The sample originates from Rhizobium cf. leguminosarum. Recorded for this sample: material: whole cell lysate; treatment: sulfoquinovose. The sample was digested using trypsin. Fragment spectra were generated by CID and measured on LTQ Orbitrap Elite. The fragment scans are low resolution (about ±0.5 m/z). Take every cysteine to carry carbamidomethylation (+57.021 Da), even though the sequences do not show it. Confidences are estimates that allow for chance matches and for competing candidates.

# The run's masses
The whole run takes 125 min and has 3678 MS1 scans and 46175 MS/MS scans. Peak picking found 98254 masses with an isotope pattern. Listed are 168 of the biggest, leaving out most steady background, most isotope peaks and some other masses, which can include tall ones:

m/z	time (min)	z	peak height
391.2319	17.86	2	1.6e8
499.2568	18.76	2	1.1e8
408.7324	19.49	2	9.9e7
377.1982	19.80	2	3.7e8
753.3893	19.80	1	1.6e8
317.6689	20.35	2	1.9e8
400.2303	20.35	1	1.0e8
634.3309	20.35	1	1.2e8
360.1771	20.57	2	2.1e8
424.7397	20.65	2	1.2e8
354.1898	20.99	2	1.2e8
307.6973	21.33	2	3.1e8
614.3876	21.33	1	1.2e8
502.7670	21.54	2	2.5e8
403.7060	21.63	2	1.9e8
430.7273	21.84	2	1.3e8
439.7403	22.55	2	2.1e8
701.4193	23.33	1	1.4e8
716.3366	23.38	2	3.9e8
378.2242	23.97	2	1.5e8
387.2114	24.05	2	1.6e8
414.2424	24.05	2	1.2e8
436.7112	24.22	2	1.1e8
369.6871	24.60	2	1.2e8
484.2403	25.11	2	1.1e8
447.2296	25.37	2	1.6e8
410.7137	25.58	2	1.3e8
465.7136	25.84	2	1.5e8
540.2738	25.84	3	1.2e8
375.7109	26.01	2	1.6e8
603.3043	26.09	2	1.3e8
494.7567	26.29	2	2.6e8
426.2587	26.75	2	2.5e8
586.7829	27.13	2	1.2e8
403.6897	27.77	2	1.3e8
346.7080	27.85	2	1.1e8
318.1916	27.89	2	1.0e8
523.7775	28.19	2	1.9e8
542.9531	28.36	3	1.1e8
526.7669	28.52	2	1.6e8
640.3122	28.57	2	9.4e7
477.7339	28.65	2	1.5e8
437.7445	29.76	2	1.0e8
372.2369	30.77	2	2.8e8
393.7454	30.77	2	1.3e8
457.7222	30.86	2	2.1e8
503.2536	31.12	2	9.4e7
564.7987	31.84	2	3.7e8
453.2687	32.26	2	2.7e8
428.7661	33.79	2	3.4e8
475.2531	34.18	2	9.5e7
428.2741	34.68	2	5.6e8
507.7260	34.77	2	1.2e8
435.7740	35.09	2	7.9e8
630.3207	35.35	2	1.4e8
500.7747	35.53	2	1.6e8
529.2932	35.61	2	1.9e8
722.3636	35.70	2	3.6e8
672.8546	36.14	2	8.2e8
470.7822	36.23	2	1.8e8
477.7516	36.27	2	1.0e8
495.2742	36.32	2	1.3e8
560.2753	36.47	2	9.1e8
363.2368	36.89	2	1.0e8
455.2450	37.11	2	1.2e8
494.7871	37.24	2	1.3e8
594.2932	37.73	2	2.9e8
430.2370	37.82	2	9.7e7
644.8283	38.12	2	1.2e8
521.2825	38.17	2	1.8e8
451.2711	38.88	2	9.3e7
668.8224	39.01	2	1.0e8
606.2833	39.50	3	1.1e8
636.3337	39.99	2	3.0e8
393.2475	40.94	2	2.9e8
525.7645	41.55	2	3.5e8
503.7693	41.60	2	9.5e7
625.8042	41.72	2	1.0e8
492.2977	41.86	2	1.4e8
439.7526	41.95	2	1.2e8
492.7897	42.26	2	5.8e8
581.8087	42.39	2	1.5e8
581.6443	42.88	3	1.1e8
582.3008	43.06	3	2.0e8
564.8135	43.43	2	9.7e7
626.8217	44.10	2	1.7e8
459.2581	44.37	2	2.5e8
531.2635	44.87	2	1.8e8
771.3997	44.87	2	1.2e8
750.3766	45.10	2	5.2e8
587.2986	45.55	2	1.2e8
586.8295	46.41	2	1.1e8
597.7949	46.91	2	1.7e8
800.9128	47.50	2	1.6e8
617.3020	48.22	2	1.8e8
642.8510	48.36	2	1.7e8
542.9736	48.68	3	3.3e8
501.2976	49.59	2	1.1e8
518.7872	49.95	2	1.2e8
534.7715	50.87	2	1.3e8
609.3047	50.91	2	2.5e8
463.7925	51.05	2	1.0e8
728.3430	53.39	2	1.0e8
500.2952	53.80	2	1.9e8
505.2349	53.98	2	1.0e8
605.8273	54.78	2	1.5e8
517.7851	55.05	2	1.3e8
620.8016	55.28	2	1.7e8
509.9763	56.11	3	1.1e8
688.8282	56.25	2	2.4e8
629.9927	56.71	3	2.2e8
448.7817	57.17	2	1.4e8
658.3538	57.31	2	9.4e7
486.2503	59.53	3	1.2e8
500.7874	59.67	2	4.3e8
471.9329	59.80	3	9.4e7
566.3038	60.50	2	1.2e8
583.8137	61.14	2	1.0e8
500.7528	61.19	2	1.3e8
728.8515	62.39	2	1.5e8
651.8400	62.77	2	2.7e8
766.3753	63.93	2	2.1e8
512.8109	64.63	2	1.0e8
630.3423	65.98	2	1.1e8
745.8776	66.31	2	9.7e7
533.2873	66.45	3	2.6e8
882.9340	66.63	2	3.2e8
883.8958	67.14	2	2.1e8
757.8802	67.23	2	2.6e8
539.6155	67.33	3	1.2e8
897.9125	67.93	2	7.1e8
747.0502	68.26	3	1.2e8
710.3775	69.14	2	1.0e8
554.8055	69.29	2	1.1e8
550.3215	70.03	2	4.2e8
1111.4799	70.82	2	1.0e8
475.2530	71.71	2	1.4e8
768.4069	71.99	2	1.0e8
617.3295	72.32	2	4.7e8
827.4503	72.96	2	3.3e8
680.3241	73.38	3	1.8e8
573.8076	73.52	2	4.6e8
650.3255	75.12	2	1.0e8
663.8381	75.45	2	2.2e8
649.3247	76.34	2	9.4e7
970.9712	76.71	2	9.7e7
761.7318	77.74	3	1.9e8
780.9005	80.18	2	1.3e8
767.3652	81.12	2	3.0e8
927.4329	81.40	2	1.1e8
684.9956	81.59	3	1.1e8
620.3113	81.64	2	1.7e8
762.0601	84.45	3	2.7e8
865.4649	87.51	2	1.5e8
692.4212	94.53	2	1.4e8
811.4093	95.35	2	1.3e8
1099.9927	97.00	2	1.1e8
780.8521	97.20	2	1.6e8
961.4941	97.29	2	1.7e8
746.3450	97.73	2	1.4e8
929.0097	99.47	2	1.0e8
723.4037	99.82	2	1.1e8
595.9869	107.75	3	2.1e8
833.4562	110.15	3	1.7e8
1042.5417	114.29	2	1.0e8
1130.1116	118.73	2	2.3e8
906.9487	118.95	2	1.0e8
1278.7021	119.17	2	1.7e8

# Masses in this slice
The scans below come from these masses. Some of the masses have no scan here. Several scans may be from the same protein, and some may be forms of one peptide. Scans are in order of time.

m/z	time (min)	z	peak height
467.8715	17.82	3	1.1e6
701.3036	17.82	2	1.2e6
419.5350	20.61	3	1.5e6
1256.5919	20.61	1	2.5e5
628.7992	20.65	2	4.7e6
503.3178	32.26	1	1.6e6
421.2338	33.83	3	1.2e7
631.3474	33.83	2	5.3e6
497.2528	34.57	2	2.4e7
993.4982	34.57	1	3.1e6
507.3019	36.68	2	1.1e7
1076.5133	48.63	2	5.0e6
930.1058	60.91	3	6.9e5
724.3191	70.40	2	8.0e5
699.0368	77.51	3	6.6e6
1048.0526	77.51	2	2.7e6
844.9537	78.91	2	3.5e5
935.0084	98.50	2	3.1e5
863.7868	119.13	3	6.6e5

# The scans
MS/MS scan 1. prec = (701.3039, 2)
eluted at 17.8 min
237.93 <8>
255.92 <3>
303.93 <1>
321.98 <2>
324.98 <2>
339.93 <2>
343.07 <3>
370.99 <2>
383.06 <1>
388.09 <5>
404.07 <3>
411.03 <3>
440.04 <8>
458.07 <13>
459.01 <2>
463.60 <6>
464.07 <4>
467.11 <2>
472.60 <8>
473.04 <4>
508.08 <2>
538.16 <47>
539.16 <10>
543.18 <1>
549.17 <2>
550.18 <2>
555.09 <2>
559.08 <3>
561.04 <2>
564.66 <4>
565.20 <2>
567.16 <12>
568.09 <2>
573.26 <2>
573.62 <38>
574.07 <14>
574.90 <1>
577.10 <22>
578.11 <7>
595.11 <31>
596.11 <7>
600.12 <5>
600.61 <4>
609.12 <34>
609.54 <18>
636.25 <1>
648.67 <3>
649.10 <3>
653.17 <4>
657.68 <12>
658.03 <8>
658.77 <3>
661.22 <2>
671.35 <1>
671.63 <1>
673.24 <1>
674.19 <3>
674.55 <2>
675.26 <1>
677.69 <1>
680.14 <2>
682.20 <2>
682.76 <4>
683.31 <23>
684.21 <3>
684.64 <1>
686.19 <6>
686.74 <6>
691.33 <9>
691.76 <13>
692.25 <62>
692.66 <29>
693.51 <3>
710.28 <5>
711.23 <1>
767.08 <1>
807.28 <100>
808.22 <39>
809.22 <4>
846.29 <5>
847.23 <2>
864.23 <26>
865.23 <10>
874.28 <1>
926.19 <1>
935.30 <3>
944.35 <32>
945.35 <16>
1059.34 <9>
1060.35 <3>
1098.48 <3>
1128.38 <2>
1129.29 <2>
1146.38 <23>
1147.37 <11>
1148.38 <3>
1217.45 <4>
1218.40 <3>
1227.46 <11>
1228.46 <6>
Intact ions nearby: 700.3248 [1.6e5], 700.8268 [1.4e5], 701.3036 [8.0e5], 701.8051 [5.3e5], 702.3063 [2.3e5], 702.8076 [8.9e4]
Interpretation: SPASDHPGDAYER - very strong
Peaks accounted for:
237.93 → b3-H2O+
255.92 → b3+
343.07 → b4+
404.07 → y7++
440.04 → b5-H2O+
458.07 → b5+
459.01 → b5+ iso1
467.11 → y3+
472.60 → y8++
538.16 → y4+
539.16 → y4+ iso1
567.16 → a6+
573.62 → y10++
577.10 → b6-H2O+
578.11 → b6-H2O+ iso1
595.11 → b6+
596.11 → b6+ iso1
609.12 → y11++
653.17 → y5+
657.68 → y12++
674.19 → b7-H2O+
710.28 → y6+
711.23 → y6+ iso1
807.28 → y7+
808.22 → y7+ iso1
846.29 → b9-H2O+
847.23 → b9-H2O+ iso1
864.23 → b9+
865.23 → b9+ iso1
935.30 → b10+
944.35 → y8+
945.35 → y8+ iso1
1059.34 → y9+
1060.35 → y9+ iso1
1098.48 → b11+
1128.38 → y10-H2O+
1146.38 → y10+
1147.37 → y10+ iso1
1217.45 → y11+
1218.40 → y11+ iso1
1227.46 → b12+
1228.46 → b12+ iso1

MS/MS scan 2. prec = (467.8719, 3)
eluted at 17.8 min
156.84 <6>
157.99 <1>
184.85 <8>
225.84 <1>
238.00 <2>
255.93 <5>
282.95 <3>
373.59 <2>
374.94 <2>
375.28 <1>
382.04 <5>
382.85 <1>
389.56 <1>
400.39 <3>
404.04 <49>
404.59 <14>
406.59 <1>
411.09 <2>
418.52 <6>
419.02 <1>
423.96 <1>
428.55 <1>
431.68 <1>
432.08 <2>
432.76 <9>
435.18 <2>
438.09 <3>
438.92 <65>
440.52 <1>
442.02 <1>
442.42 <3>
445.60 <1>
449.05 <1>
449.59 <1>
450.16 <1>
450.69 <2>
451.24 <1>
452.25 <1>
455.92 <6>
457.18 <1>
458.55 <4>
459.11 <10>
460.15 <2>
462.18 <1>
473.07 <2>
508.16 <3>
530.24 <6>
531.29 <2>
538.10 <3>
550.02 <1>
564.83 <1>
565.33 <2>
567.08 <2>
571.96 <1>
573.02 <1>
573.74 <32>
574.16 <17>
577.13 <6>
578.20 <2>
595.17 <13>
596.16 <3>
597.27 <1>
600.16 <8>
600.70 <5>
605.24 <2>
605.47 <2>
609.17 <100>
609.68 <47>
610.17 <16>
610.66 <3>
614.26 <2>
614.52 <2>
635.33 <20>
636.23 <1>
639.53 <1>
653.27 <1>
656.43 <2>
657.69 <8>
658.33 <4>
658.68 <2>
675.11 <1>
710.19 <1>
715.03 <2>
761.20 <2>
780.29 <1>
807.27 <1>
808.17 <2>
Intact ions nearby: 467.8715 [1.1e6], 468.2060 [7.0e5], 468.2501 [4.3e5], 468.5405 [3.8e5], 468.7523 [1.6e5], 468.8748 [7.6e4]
Same neutral mass as scan 1, at another charge and at about the same time. Recurring here: that scan's b3+, b6+, y4+, y7++, y10++, y11++ and y12++.
Interpretation: SPASDHPGDAYER - very strong
Peaks accounted for:
184.85 → b2+
238.00 → b3-H2O+
255.93 → b3+
404.04 → y7++
432.76 → b9++
438.92 → y12+++
459.11 → b10-H2O++
530.24 → y9++
538.10 → y4+
573.74 → y10++
577.13 → b6-H2O+
578.20 → b6-H2O+ iso1
595.17 → b6+
596.16 → b6+ iso1
600.16 → y11-H2O++
609.17 → y11++
614.26 → b12++
635.33 → y5-H2O+
636.23 → y5-H2O+ iso1
657.69 → y12++

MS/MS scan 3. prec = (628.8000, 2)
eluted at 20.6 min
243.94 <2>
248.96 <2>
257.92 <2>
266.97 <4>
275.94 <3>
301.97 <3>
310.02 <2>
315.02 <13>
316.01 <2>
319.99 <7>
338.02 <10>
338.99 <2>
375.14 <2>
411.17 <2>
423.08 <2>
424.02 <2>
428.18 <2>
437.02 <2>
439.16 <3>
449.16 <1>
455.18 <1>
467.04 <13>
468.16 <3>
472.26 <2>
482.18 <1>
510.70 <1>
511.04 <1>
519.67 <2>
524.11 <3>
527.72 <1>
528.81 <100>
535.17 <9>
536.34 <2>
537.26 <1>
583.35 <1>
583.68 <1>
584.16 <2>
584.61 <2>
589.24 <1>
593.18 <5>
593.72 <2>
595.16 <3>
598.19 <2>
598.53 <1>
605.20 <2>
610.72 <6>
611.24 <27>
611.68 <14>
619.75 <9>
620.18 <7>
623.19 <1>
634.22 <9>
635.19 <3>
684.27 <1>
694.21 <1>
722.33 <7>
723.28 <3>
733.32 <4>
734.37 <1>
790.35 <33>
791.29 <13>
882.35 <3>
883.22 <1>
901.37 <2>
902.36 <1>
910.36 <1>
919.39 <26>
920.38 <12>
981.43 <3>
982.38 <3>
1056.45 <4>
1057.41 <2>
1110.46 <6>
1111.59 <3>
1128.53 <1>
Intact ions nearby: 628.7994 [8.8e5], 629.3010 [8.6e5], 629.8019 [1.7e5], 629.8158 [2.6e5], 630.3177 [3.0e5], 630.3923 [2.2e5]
Interpretation: AEHEGVVCVEK - very strong
Peaks accounted for:
319.99 → b3-H2O+
338.02 → b3+
375.14 → y3+
439.16 → a4+
467.04 → b4+
468.16 → b4+ iso1
524.11 → b5+
528.81 → y9++
535.17 → y4+
536.34 → y4+ iso1
593.18 → y10++
605.20 → b6-H2O+
619.75 → precursor-H2O++
634.22 → y5+
635.19 → y5+ iso1
722.33 → b7+
723.28 → b7+ iso1
733.32 → y6+
734.37 → y6+ iso1
790.35 → y7+
791.29 → y7+ iso1
882.35 → b8+
883.22 → b8+ iso1
919.39 → y8+
920.38 → y8+ iso1
981.43 → b9+
982.38 → b9+ iso1
1056.45 → y9+
1057.41 → y9+ iso1
1110.46 → b10+
1111.59 → b10+ iso1

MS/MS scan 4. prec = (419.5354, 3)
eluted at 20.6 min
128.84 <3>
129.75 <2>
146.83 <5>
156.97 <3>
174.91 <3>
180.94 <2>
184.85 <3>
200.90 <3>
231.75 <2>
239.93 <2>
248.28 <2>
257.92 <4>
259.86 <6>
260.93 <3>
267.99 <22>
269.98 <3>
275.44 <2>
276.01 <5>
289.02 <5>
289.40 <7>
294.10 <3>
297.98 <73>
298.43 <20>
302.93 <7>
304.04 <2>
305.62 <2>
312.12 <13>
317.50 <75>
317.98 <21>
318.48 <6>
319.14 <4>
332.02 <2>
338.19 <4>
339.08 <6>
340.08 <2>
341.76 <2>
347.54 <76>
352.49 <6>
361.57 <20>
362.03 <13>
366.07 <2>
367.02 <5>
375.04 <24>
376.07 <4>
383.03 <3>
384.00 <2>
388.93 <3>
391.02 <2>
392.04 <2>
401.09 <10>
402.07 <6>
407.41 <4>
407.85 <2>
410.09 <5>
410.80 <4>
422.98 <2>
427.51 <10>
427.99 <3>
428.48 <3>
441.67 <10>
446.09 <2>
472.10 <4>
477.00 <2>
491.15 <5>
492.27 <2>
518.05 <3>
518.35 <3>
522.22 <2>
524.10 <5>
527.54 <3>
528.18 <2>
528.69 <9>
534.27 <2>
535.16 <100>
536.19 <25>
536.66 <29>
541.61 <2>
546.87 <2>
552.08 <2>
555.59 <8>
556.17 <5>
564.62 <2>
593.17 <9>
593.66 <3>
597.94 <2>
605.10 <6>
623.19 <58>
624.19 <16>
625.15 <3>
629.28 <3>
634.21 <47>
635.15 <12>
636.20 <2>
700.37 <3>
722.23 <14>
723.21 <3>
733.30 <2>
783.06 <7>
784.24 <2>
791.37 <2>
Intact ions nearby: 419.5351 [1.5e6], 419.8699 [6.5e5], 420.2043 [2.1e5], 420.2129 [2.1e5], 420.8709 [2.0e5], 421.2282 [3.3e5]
Same neutral mass as scan 3, at another charge and at about the same time. Recurring here: scan 3's b5+, b7+, y3+, y4+, y5+, y6+, y9++ and y10++.
Interpretation: AEHEGVVCVEK - very strong
Peaks accounted for:
200.90 → b2+
267.99 → y4++
276.01 → y2+
312.12 → b6++
317.50 → y5++
361.57 → b7++
375.04 → y3+
376.07 → y3+ iso1
441.67 → b8++
524.10 → b5+
528.69 → y9++
535.16 → y4+
536.19 → y4+ iso1
555.59 → b10++
593.17 → y10++
623.19 → b6+
624.19 → b6+ iso1
634.21 → y5+
635.15 → y5+ iso1
722.23 → b7+
723.21 → b7+ iso1
733.30 → y6+

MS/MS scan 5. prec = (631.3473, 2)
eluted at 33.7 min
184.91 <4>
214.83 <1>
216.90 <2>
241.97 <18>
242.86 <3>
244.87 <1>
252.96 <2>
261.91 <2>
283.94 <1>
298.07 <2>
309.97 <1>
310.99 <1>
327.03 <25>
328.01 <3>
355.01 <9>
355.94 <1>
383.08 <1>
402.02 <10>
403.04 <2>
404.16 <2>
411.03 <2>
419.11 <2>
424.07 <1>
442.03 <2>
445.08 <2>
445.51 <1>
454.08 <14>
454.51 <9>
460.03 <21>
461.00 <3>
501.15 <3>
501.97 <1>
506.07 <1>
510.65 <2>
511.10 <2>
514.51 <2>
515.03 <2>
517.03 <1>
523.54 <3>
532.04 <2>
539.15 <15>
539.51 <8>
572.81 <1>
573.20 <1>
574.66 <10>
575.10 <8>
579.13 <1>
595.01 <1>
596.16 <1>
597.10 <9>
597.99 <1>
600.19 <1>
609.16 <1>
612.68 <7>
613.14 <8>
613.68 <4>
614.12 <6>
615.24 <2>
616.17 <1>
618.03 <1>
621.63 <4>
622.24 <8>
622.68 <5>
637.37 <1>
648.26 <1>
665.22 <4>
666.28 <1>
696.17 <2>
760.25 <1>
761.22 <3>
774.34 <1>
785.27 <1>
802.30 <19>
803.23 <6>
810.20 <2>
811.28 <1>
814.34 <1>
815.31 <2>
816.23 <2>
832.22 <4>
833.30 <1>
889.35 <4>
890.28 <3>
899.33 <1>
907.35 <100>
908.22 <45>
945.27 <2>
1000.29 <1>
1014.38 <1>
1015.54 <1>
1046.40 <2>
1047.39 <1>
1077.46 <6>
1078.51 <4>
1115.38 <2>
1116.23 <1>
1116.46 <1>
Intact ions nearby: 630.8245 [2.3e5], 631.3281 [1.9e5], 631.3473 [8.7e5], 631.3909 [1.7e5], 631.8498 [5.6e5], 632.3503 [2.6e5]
Interpretation: IAGLPNVHPTDK - very strong
Peaks accounted for:
184.91 → b2+
241.97 → b3+
261.91 → y2+
327.03 → a4+
355.01 → b4+
355.94 → b4+ iso1
442.03 → y4-H2O+
454.08 → y8++
460.03 → y4+
461.00 → y4+ iso1
510.65 → y9++
539.15 → y10++
574.66 → y11++
597.10 → y5+
597.99 → y5+ iso1
622.24 → precursor-H2O++
665.22 → b7+
666.28 → b7+ iso1
696.17 → y6+
802.30 → b8+
803.23 → b8+ iso1
810.20 → y7+
811.28 → y7+ iso1
889.35 → y8-H2O+
907.35 → y8+
908.22 → y8+ iso1
1077.46 → y10+
1078.51 → y10+ iso1
1115.38 → b11+
1116.23 → b11+ iso1

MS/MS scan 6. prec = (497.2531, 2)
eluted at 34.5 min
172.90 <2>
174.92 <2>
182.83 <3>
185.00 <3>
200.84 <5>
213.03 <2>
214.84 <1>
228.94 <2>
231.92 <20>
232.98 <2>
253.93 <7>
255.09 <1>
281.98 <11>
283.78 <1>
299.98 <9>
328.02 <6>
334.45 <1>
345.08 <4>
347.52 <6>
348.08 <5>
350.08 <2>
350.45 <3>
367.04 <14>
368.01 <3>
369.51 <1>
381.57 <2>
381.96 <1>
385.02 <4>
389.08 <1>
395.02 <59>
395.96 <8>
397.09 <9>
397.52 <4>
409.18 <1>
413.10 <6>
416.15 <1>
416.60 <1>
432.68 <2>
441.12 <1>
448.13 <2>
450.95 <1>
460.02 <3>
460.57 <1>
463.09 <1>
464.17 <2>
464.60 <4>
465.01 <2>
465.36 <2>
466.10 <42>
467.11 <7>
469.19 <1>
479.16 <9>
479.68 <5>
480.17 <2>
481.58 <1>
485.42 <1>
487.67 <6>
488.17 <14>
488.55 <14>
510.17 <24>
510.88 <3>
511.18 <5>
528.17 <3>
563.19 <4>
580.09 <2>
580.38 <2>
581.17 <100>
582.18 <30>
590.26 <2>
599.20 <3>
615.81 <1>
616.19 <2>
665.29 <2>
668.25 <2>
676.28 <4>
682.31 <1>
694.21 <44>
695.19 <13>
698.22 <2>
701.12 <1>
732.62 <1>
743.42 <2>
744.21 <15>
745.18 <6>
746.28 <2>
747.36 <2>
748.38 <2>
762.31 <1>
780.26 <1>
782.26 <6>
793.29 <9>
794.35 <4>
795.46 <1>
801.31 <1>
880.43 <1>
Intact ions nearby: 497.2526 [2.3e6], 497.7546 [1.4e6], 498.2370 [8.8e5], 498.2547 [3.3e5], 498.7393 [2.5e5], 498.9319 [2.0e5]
Interpretation: EAVLDAYGR - very strong
Peaks accounted for:
200.84 → b2+
231.92 → y2+
281.98 → b3-H2O+
299.98 → b3+
347.52 → y6++
395.02 → y3+
395.96 → y3+ iso1
397.09 → y7++
413.10 → b4+
466.10 → y4+
467.11 → y4+ iso1
488.17 → precursor-H2O++
510.17 → b5-H2O+
528.17 → b5+
563.19 → y5-H2O+
581.17 → y5+
582.18 → y5+ iso1
599.20 → b6+
676.28 → y6-H2O+
694.21 → y6+
695.19 → y6+ iso1
744.21 → b7-H2O+
745.18 → b7-H2O+ iso1
793.29 → y7+
794.35 → y7+ iso1

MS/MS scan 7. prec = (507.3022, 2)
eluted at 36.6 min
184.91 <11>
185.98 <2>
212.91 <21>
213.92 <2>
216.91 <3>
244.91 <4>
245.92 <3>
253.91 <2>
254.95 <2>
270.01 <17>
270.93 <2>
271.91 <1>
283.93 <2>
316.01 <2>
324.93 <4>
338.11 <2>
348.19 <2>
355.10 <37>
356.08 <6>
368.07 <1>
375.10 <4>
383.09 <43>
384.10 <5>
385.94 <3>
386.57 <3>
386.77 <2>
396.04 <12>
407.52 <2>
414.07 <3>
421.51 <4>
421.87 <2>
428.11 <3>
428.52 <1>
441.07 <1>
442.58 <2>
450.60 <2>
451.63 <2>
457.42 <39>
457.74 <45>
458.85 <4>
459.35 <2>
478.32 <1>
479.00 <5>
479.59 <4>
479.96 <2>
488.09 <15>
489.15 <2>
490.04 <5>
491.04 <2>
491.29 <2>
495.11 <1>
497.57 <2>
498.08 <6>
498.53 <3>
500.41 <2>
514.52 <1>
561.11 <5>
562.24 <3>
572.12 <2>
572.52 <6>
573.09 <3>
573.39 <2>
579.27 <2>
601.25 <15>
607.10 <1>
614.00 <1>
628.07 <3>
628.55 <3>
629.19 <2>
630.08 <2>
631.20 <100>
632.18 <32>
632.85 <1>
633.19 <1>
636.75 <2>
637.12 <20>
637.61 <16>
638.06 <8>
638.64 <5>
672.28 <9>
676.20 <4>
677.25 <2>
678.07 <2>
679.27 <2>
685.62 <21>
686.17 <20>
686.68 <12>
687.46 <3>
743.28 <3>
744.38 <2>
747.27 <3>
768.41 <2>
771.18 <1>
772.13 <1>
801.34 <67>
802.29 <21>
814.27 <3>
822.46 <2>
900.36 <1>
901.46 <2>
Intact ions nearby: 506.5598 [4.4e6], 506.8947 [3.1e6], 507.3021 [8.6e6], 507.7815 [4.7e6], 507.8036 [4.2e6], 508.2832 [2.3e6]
Interpretation: LVGIPVSSNK - very weak; else IVGIPVSSNK - very weak
Fragments explained for the first candidate:
184.91 → a2+
212.91 → b2+
270.01 → b3+
316.01 → y6++
355.10 → a4+
383.09 → b4+
384.10 → b4+ iso1
450.60 → y9++
579.27 → b6+
631.20 → y6+
632.18 → y6+ iso1
801.34 → y8+
802.29 → y8+ iso1

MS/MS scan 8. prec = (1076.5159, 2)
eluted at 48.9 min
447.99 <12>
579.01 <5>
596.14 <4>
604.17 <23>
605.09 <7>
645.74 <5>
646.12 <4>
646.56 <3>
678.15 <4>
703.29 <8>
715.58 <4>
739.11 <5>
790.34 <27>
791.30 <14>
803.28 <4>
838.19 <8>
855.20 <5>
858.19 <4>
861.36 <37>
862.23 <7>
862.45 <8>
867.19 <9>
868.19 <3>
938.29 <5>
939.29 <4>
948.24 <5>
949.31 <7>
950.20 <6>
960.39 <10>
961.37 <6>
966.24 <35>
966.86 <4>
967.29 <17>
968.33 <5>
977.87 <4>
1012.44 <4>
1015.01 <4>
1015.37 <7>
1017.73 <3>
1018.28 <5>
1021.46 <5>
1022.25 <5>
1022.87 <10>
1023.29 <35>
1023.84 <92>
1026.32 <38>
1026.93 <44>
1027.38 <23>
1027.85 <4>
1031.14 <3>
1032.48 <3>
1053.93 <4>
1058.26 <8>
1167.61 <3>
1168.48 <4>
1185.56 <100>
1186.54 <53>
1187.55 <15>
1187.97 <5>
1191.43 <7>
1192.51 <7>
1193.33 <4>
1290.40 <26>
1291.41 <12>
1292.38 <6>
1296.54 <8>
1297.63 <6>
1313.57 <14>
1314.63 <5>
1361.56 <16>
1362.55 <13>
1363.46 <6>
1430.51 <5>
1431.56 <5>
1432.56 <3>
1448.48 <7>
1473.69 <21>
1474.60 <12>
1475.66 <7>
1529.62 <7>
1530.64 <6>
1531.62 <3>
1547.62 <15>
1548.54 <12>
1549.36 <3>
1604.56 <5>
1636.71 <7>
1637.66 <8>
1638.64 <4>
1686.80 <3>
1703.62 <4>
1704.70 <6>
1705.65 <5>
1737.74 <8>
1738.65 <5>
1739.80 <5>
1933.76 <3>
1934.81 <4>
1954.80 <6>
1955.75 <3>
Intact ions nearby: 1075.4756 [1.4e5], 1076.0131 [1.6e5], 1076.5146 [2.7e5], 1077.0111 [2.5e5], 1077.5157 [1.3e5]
Interpretation: VPGCTYCNPQVASVGITEAK with an M+1 precursor - very weak; else VPGCTYCNPQVASVGLTEAK with an M+1 precursor - very weak
Fragments explained for the first candidate:
447.99 → y4+
678.15 → b6+
838.19 → b7+
977.87 → y18++
1021.46 → a9+
1026.93 → y19++
1032.48 → b9-NH3+
1296.54 → y13-NH3+
1297.63 → y13-NH3+ iso1
1313.57 → y13+
1314.63 → y13+ iso1
1473.69 → y14+
1474.60 → y14+ iso1
1636.71 → y15+
1637.66 → y15+ iso1
1686.80 → b16-NH3+
1703.62 → b16+
1737.74 → y16+
1738.65 → y16+ iso1
1933.76 → b18+
1934.81 → b18+ iso1
1954.80 → y18+
1955.75 → y18+ iso1

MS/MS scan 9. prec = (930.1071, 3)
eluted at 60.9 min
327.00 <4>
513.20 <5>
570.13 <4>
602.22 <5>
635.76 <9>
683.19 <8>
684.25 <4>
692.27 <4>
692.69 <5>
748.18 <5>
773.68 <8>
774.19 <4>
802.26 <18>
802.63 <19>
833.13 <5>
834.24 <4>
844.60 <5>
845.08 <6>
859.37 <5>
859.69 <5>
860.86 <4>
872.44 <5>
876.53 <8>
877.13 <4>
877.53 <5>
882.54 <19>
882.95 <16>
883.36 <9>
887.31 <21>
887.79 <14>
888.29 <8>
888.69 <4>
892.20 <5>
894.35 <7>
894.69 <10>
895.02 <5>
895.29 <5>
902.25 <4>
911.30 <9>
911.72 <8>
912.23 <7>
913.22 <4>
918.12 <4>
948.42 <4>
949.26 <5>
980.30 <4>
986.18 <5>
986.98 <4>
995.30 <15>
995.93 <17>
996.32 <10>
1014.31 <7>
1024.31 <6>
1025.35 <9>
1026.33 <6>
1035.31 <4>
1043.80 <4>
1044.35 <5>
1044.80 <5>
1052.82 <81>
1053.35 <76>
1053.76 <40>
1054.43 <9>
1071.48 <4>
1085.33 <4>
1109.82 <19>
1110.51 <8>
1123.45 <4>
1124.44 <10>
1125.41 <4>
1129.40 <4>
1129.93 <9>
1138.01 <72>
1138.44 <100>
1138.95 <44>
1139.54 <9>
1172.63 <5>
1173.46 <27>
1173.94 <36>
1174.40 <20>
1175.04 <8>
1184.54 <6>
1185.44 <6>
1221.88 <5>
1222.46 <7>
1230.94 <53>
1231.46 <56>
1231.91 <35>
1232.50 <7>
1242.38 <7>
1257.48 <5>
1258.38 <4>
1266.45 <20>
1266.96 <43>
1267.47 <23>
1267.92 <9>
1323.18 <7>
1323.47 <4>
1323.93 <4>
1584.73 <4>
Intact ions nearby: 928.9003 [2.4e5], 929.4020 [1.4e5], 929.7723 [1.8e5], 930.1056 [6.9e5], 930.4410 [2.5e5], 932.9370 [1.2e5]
Interpretation: AALADAGIDESGIGYINAHGTSTPENDK with an M+1 precursor - very strong
Peaks accounted for:
513.20 → b6+
602.22 → y5+
635.76 → y12++
683.19 → b8+
684.25 → b8+ iso1
802.63 → y15++
882.54 → y26+++
887.31 → y17++
911.72 → b19-H2O++
948.42 → y9+
995.93 → y19++
1052.82 → y20++
1071.48 → b12+
1109.82 → y21++
1138.44 → y22++
1173.94 → y23++
1184.54 → b13+
1231.46 → y24++
1266.96 → y25++
1323.18 → y26++

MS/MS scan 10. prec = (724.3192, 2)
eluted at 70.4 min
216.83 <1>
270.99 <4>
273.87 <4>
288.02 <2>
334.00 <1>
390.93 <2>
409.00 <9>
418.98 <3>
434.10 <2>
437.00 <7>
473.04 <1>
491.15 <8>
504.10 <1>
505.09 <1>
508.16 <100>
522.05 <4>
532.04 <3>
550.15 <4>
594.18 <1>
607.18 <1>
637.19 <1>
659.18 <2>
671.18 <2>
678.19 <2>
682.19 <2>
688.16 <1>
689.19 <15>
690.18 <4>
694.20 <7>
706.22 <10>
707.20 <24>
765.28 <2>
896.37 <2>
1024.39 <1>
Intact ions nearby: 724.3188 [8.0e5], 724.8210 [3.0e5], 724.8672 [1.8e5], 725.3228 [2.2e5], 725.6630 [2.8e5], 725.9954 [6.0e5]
Interpretation: MEYGAMSAVFGER - very strong
Peaks accounted for:
491.15 → y4-NH3+
508.16 → y4+
765.28 → y7+

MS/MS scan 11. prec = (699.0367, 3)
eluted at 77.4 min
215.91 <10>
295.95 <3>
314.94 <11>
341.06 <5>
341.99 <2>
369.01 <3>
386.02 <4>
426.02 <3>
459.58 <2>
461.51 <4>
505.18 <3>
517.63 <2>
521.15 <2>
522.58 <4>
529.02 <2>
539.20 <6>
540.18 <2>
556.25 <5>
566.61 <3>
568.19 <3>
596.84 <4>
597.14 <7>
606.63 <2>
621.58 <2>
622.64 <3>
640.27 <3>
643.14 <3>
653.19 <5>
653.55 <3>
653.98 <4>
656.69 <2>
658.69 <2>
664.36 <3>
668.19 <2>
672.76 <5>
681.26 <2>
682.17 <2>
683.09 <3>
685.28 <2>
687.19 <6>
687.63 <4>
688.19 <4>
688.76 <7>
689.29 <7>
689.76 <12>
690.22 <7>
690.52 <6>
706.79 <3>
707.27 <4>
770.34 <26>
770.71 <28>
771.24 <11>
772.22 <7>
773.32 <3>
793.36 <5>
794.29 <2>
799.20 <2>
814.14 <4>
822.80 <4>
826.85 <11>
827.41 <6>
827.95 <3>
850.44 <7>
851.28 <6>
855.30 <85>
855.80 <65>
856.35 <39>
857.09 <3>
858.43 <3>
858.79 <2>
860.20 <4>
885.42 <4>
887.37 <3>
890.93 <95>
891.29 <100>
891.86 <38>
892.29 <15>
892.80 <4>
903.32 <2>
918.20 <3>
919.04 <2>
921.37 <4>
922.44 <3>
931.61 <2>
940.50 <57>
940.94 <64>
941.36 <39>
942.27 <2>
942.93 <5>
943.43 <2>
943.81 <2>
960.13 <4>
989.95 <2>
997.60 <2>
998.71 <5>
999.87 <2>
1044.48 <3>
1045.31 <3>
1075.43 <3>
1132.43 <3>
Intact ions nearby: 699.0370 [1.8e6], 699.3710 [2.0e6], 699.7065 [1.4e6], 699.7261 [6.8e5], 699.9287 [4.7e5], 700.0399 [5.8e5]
Interpretation: TNVAGIYAIGDVAGPPMLAHK - very strong
Peaks accounted for:
215.91 → b2+
314.94 → b3+
386.02 → b4+
556.25 → b6+
770.71 → y15++
793.36 → y7+
794.29 → y7+ iso1
826.85 → y16++
850.44 → y8+
855.30 → y17++
891.29 → y18++
921.37 → y9+
940.94 → y19++
1075.43 → b11+

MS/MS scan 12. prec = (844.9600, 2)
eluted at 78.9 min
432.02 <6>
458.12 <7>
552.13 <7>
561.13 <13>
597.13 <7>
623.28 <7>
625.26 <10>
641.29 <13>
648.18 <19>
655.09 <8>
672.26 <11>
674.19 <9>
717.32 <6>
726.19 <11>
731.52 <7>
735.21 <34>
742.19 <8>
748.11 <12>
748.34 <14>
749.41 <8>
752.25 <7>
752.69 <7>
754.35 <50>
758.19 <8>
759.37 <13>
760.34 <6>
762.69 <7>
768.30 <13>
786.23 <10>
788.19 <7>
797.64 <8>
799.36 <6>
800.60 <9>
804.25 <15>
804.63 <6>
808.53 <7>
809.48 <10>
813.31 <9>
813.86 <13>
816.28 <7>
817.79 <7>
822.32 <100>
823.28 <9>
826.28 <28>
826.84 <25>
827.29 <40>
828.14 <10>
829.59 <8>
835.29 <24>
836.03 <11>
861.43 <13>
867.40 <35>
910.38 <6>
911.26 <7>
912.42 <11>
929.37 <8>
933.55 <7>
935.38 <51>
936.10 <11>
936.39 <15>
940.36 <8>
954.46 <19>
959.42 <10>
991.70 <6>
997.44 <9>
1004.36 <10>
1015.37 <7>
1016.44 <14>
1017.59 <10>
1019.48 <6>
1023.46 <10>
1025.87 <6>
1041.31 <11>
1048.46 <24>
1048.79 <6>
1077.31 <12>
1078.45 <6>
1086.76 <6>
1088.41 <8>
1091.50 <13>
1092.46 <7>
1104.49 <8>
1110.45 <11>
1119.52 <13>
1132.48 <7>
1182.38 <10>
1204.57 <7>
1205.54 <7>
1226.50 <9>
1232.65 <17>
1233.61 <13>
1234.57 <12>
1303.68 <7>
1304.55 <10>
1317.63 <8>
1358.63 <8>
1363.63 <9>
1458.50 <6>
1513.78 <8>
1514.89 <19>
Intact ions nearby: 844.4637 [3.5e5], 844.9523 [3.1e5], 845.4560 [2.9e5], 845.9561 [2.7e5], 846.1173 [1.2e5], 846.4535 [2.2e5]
Interpretation: ALTVATDGSLSAEALIR with an M+1 precursor - moderate
Peaks accounted for:
672.26 → b7+ or y6+
759.37 → y7+
760.34 → y7+ iso1
816.28 → b9+
835.29 → precursor-H2O++
929.37 → b10+
959.42 → y9+
1016.44 → y10+ or b11+
1232.65 → y12+
1233.61 → y12+ iso1
1303.68 → y13+
1513.78 → b16+

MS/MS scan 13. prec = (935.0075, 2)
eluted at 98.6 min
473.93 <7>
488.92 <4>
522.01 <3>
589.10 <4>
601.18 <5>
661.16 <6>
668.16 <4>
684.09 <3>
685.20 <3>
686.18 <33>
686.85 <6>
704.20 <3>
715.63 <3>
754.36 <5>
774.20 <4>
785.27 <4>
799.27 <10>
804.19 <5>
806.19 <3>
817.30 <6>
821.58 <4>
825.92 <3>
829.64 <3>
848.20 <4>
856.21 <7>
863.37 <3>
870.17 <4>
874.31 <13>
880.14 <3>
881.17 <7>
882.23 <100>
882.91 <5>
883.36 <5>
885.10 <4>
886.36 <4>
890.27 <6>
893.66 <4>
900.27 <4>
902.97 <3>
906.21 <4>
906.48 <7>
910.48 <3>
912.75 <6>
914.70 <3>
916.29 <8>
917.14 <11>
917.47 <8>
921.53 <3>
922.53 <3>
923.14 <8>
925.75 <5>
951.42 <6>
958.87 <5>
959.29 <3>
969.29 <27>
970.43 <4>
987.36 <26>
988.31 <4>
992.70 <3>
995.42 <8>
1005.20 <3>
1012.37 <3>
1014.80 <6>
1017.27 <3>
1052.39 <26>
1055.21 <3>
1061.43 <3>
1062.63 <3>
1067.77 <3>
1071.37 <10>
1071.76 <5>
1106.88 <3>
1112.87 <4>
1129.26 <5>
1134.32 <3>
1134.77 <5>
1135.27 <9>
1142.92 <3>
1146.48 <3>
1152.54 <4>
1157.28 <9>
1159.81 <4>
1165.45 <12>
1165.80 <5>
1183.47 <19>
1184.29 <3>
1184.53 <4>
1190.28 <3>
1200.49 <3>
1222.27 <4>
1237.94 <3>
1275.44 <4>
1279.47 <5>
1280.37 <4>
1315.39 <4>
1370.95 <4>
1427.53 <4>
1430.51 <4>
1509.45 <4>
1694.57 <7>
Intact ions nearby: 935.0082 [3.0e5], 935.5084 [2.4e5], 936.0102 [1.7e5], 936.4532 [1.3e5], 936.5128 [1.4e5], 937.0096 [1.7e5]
Interpretation: IAGTVDFIGIPVPN(deam)AVER - strong
Peaks accounted for:
589.10 → y5+
668.16 → y6-H2O+
686.18 → y6+
704.20 → b7+
785.27 → y7+
799.27 → b8-H2O+
817.30 → b8+
856.21 → b9-H2O+
874.31 → b9+
882.23 → y8+
969.29 → b10-H2O+
970.43 → b10-H2O+ iso1
987.36 → b10+
988.31 → b10+ iso1
995.42 → y9+
1052.39 → y10+
1165.45 → y11+
1183.47 → b12+
1184.29 → b12+ iso1
1427.53 → y13+

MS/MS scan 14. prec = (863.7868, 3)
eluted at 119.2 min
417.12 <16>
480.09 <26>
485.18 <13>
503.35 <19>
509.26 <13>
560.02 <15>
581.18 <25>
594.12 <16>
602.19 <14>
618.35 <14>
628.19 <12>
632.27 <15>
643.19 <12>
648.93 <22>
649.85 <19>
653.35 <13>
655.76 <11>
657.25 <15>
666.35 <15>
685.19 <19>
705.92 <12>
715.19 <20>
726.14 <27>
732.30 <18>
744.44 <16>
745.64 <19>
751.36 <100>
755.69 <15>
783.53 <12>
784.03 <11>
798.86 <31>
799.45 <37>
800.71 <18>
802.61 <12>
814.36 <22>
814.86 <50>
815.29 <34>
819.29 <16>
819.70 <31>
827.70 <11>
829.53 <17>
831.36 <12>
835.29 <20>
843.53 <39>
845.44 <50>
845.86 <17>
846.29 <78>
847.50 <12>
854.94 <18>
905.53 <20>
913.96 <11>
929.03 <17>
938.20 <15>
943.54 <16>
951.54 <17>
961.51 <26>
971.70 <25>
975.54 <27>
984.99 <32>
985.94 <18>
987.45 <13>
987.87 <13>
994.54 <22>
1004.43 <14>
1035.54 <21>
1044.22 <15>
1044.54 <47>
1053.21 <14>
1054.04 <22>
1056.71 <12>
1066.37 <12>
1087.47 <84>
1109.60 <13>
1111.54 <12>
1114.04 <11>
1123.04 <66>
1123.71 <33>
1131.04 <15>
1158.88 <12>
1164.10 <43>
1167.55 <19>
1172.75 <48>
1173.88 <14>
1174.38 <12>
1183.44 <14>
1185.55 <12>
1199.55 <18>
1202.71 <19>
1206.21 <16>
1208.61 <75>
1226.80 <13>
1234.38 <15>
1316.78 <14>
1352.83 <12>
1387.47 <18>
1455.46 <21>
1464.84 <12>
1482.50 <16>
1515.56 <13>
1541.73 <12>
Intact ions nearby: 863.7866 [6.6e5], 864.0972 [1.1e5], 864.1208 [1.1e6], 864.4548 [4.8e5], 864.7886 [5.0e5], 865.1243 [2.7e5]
Interpretation: DRDGFVIAEGAATLVLESLESAVAR - strong
Peaks accounted for:
503.35 → y5+
632.27 → y6+
814.86 → b16++
961.51 → y9+
1044.22 → b20++
1087.47 → b21++
1123.04 → b22++
1172.75 → b23++
1202.71 → b12+
1208.61 → b24++

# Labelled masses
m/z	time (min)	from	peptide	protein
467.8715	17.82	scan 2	SPASDHPGDAYER	3-oxoacyl-ACP synthase (A0A154IJ01)
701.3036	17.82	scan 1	SPASDHPGDAYER	3-oxoacyl-ACP synthase (A0A154IJ01)
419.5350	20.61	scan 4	AEHEGVVCVEK	Dihydrolipoyl dehydrogenase (A0A1B1C6L0)
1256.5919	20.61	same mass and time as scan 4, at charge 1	AEHEGVVCVEK	Dihydrolipoyl dehydrogenase (A0A1B1C6L0)
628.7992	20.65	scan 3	AEHEGVVCVEK	Dihydrolipoyl dehydrogenase (A0A1B1C6L0)
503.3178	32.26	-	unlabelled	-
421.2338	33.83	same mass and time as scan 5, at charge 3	IAGLPNVHPTDK	Dihydrolipoyl dehydrogenase (A0A1B1C6L0)
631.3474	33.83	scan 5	IAGLPNVHPTDK	Dihydrolipoyl dehydrogenase (A0A1B1C6L0)
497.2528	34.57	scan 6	EAVLDAYGR	Dihydrolipoyl dehydrogenase (A0A1B1C6L0)
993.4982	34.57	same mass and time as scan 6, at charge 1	EAVLDAYGR	Dihydrolipoyl dehydrogenase (A0A1B1C6L0)
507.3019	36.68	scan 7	LVGIPVSSNK (only a guess)	3-oxoacyl-ACP synthase (A0A154IJ01), if the peptide is right
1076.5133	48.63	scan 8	VPGCTYCNPQVASVGITEAK with an M+1 precursor (only a guess)	Dihydrolipoyl dehydrogenase (A0A1B1C6L0), if the peptide is right
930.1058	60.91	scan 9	AALADAGIDESGIGYINAHGTSTPENDK with an M+1 precursor	3-oxoacyl-ACP synthase (A0A154IJ01)
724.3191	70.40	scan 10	MEYGAMSAVFGER	3-oxoacyl-ACP synthase (A0A154IJ01)
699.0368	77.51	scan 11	TNVAGIYAIGDVAGPPMLAHK	Dihydrolipoyl dehydrogenase (A0A1B1C6L0)
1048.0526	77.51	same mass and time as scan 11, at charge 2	TNVAGIYAIGDVAGPPMLAHK	Dihydrolipoyl dehydrogenase (A0A1B1C6L0)
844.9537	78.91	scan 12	ALTVATDGSLSAEALIR with an M+1 precursor (uncertain)	3-oxoacyl-ACP synthase (A0A154IJ01), if the peptide is right
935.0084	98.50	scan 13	IAGTVDFIGIPVPN(deam)AVER	3-oxoacyl-ACP synthase (A0A154IJ01)
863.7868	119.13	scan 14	DRDGFVIAEGAATLVLESLESAVAR	3-oxoacyl-ACP synthase (A0A154IJ01)

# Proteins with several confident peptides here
- Scans 1, 2, 9, 10, 13 and 14: 5 peptides of 3-oxoacyl-ACP synthase (A4A59_18475, A0A154IJ01, Rhizobium leguminosarum). These scans cover residues 59-76, 123-135, 240-264 and 300-340 of its 428 residues. Scans 7 and 12 may belong here too.
- Scans 3, 4, 5, 6 and 11: 4 peptides of Dihydrolipoyl dehydrogenase (BA011_06425, A0A1B1C6L0, Rhizobium leguminosarum). These scans cover residues 317-360 and 470-478 of its 482 residues. Scan 8 may belong here too.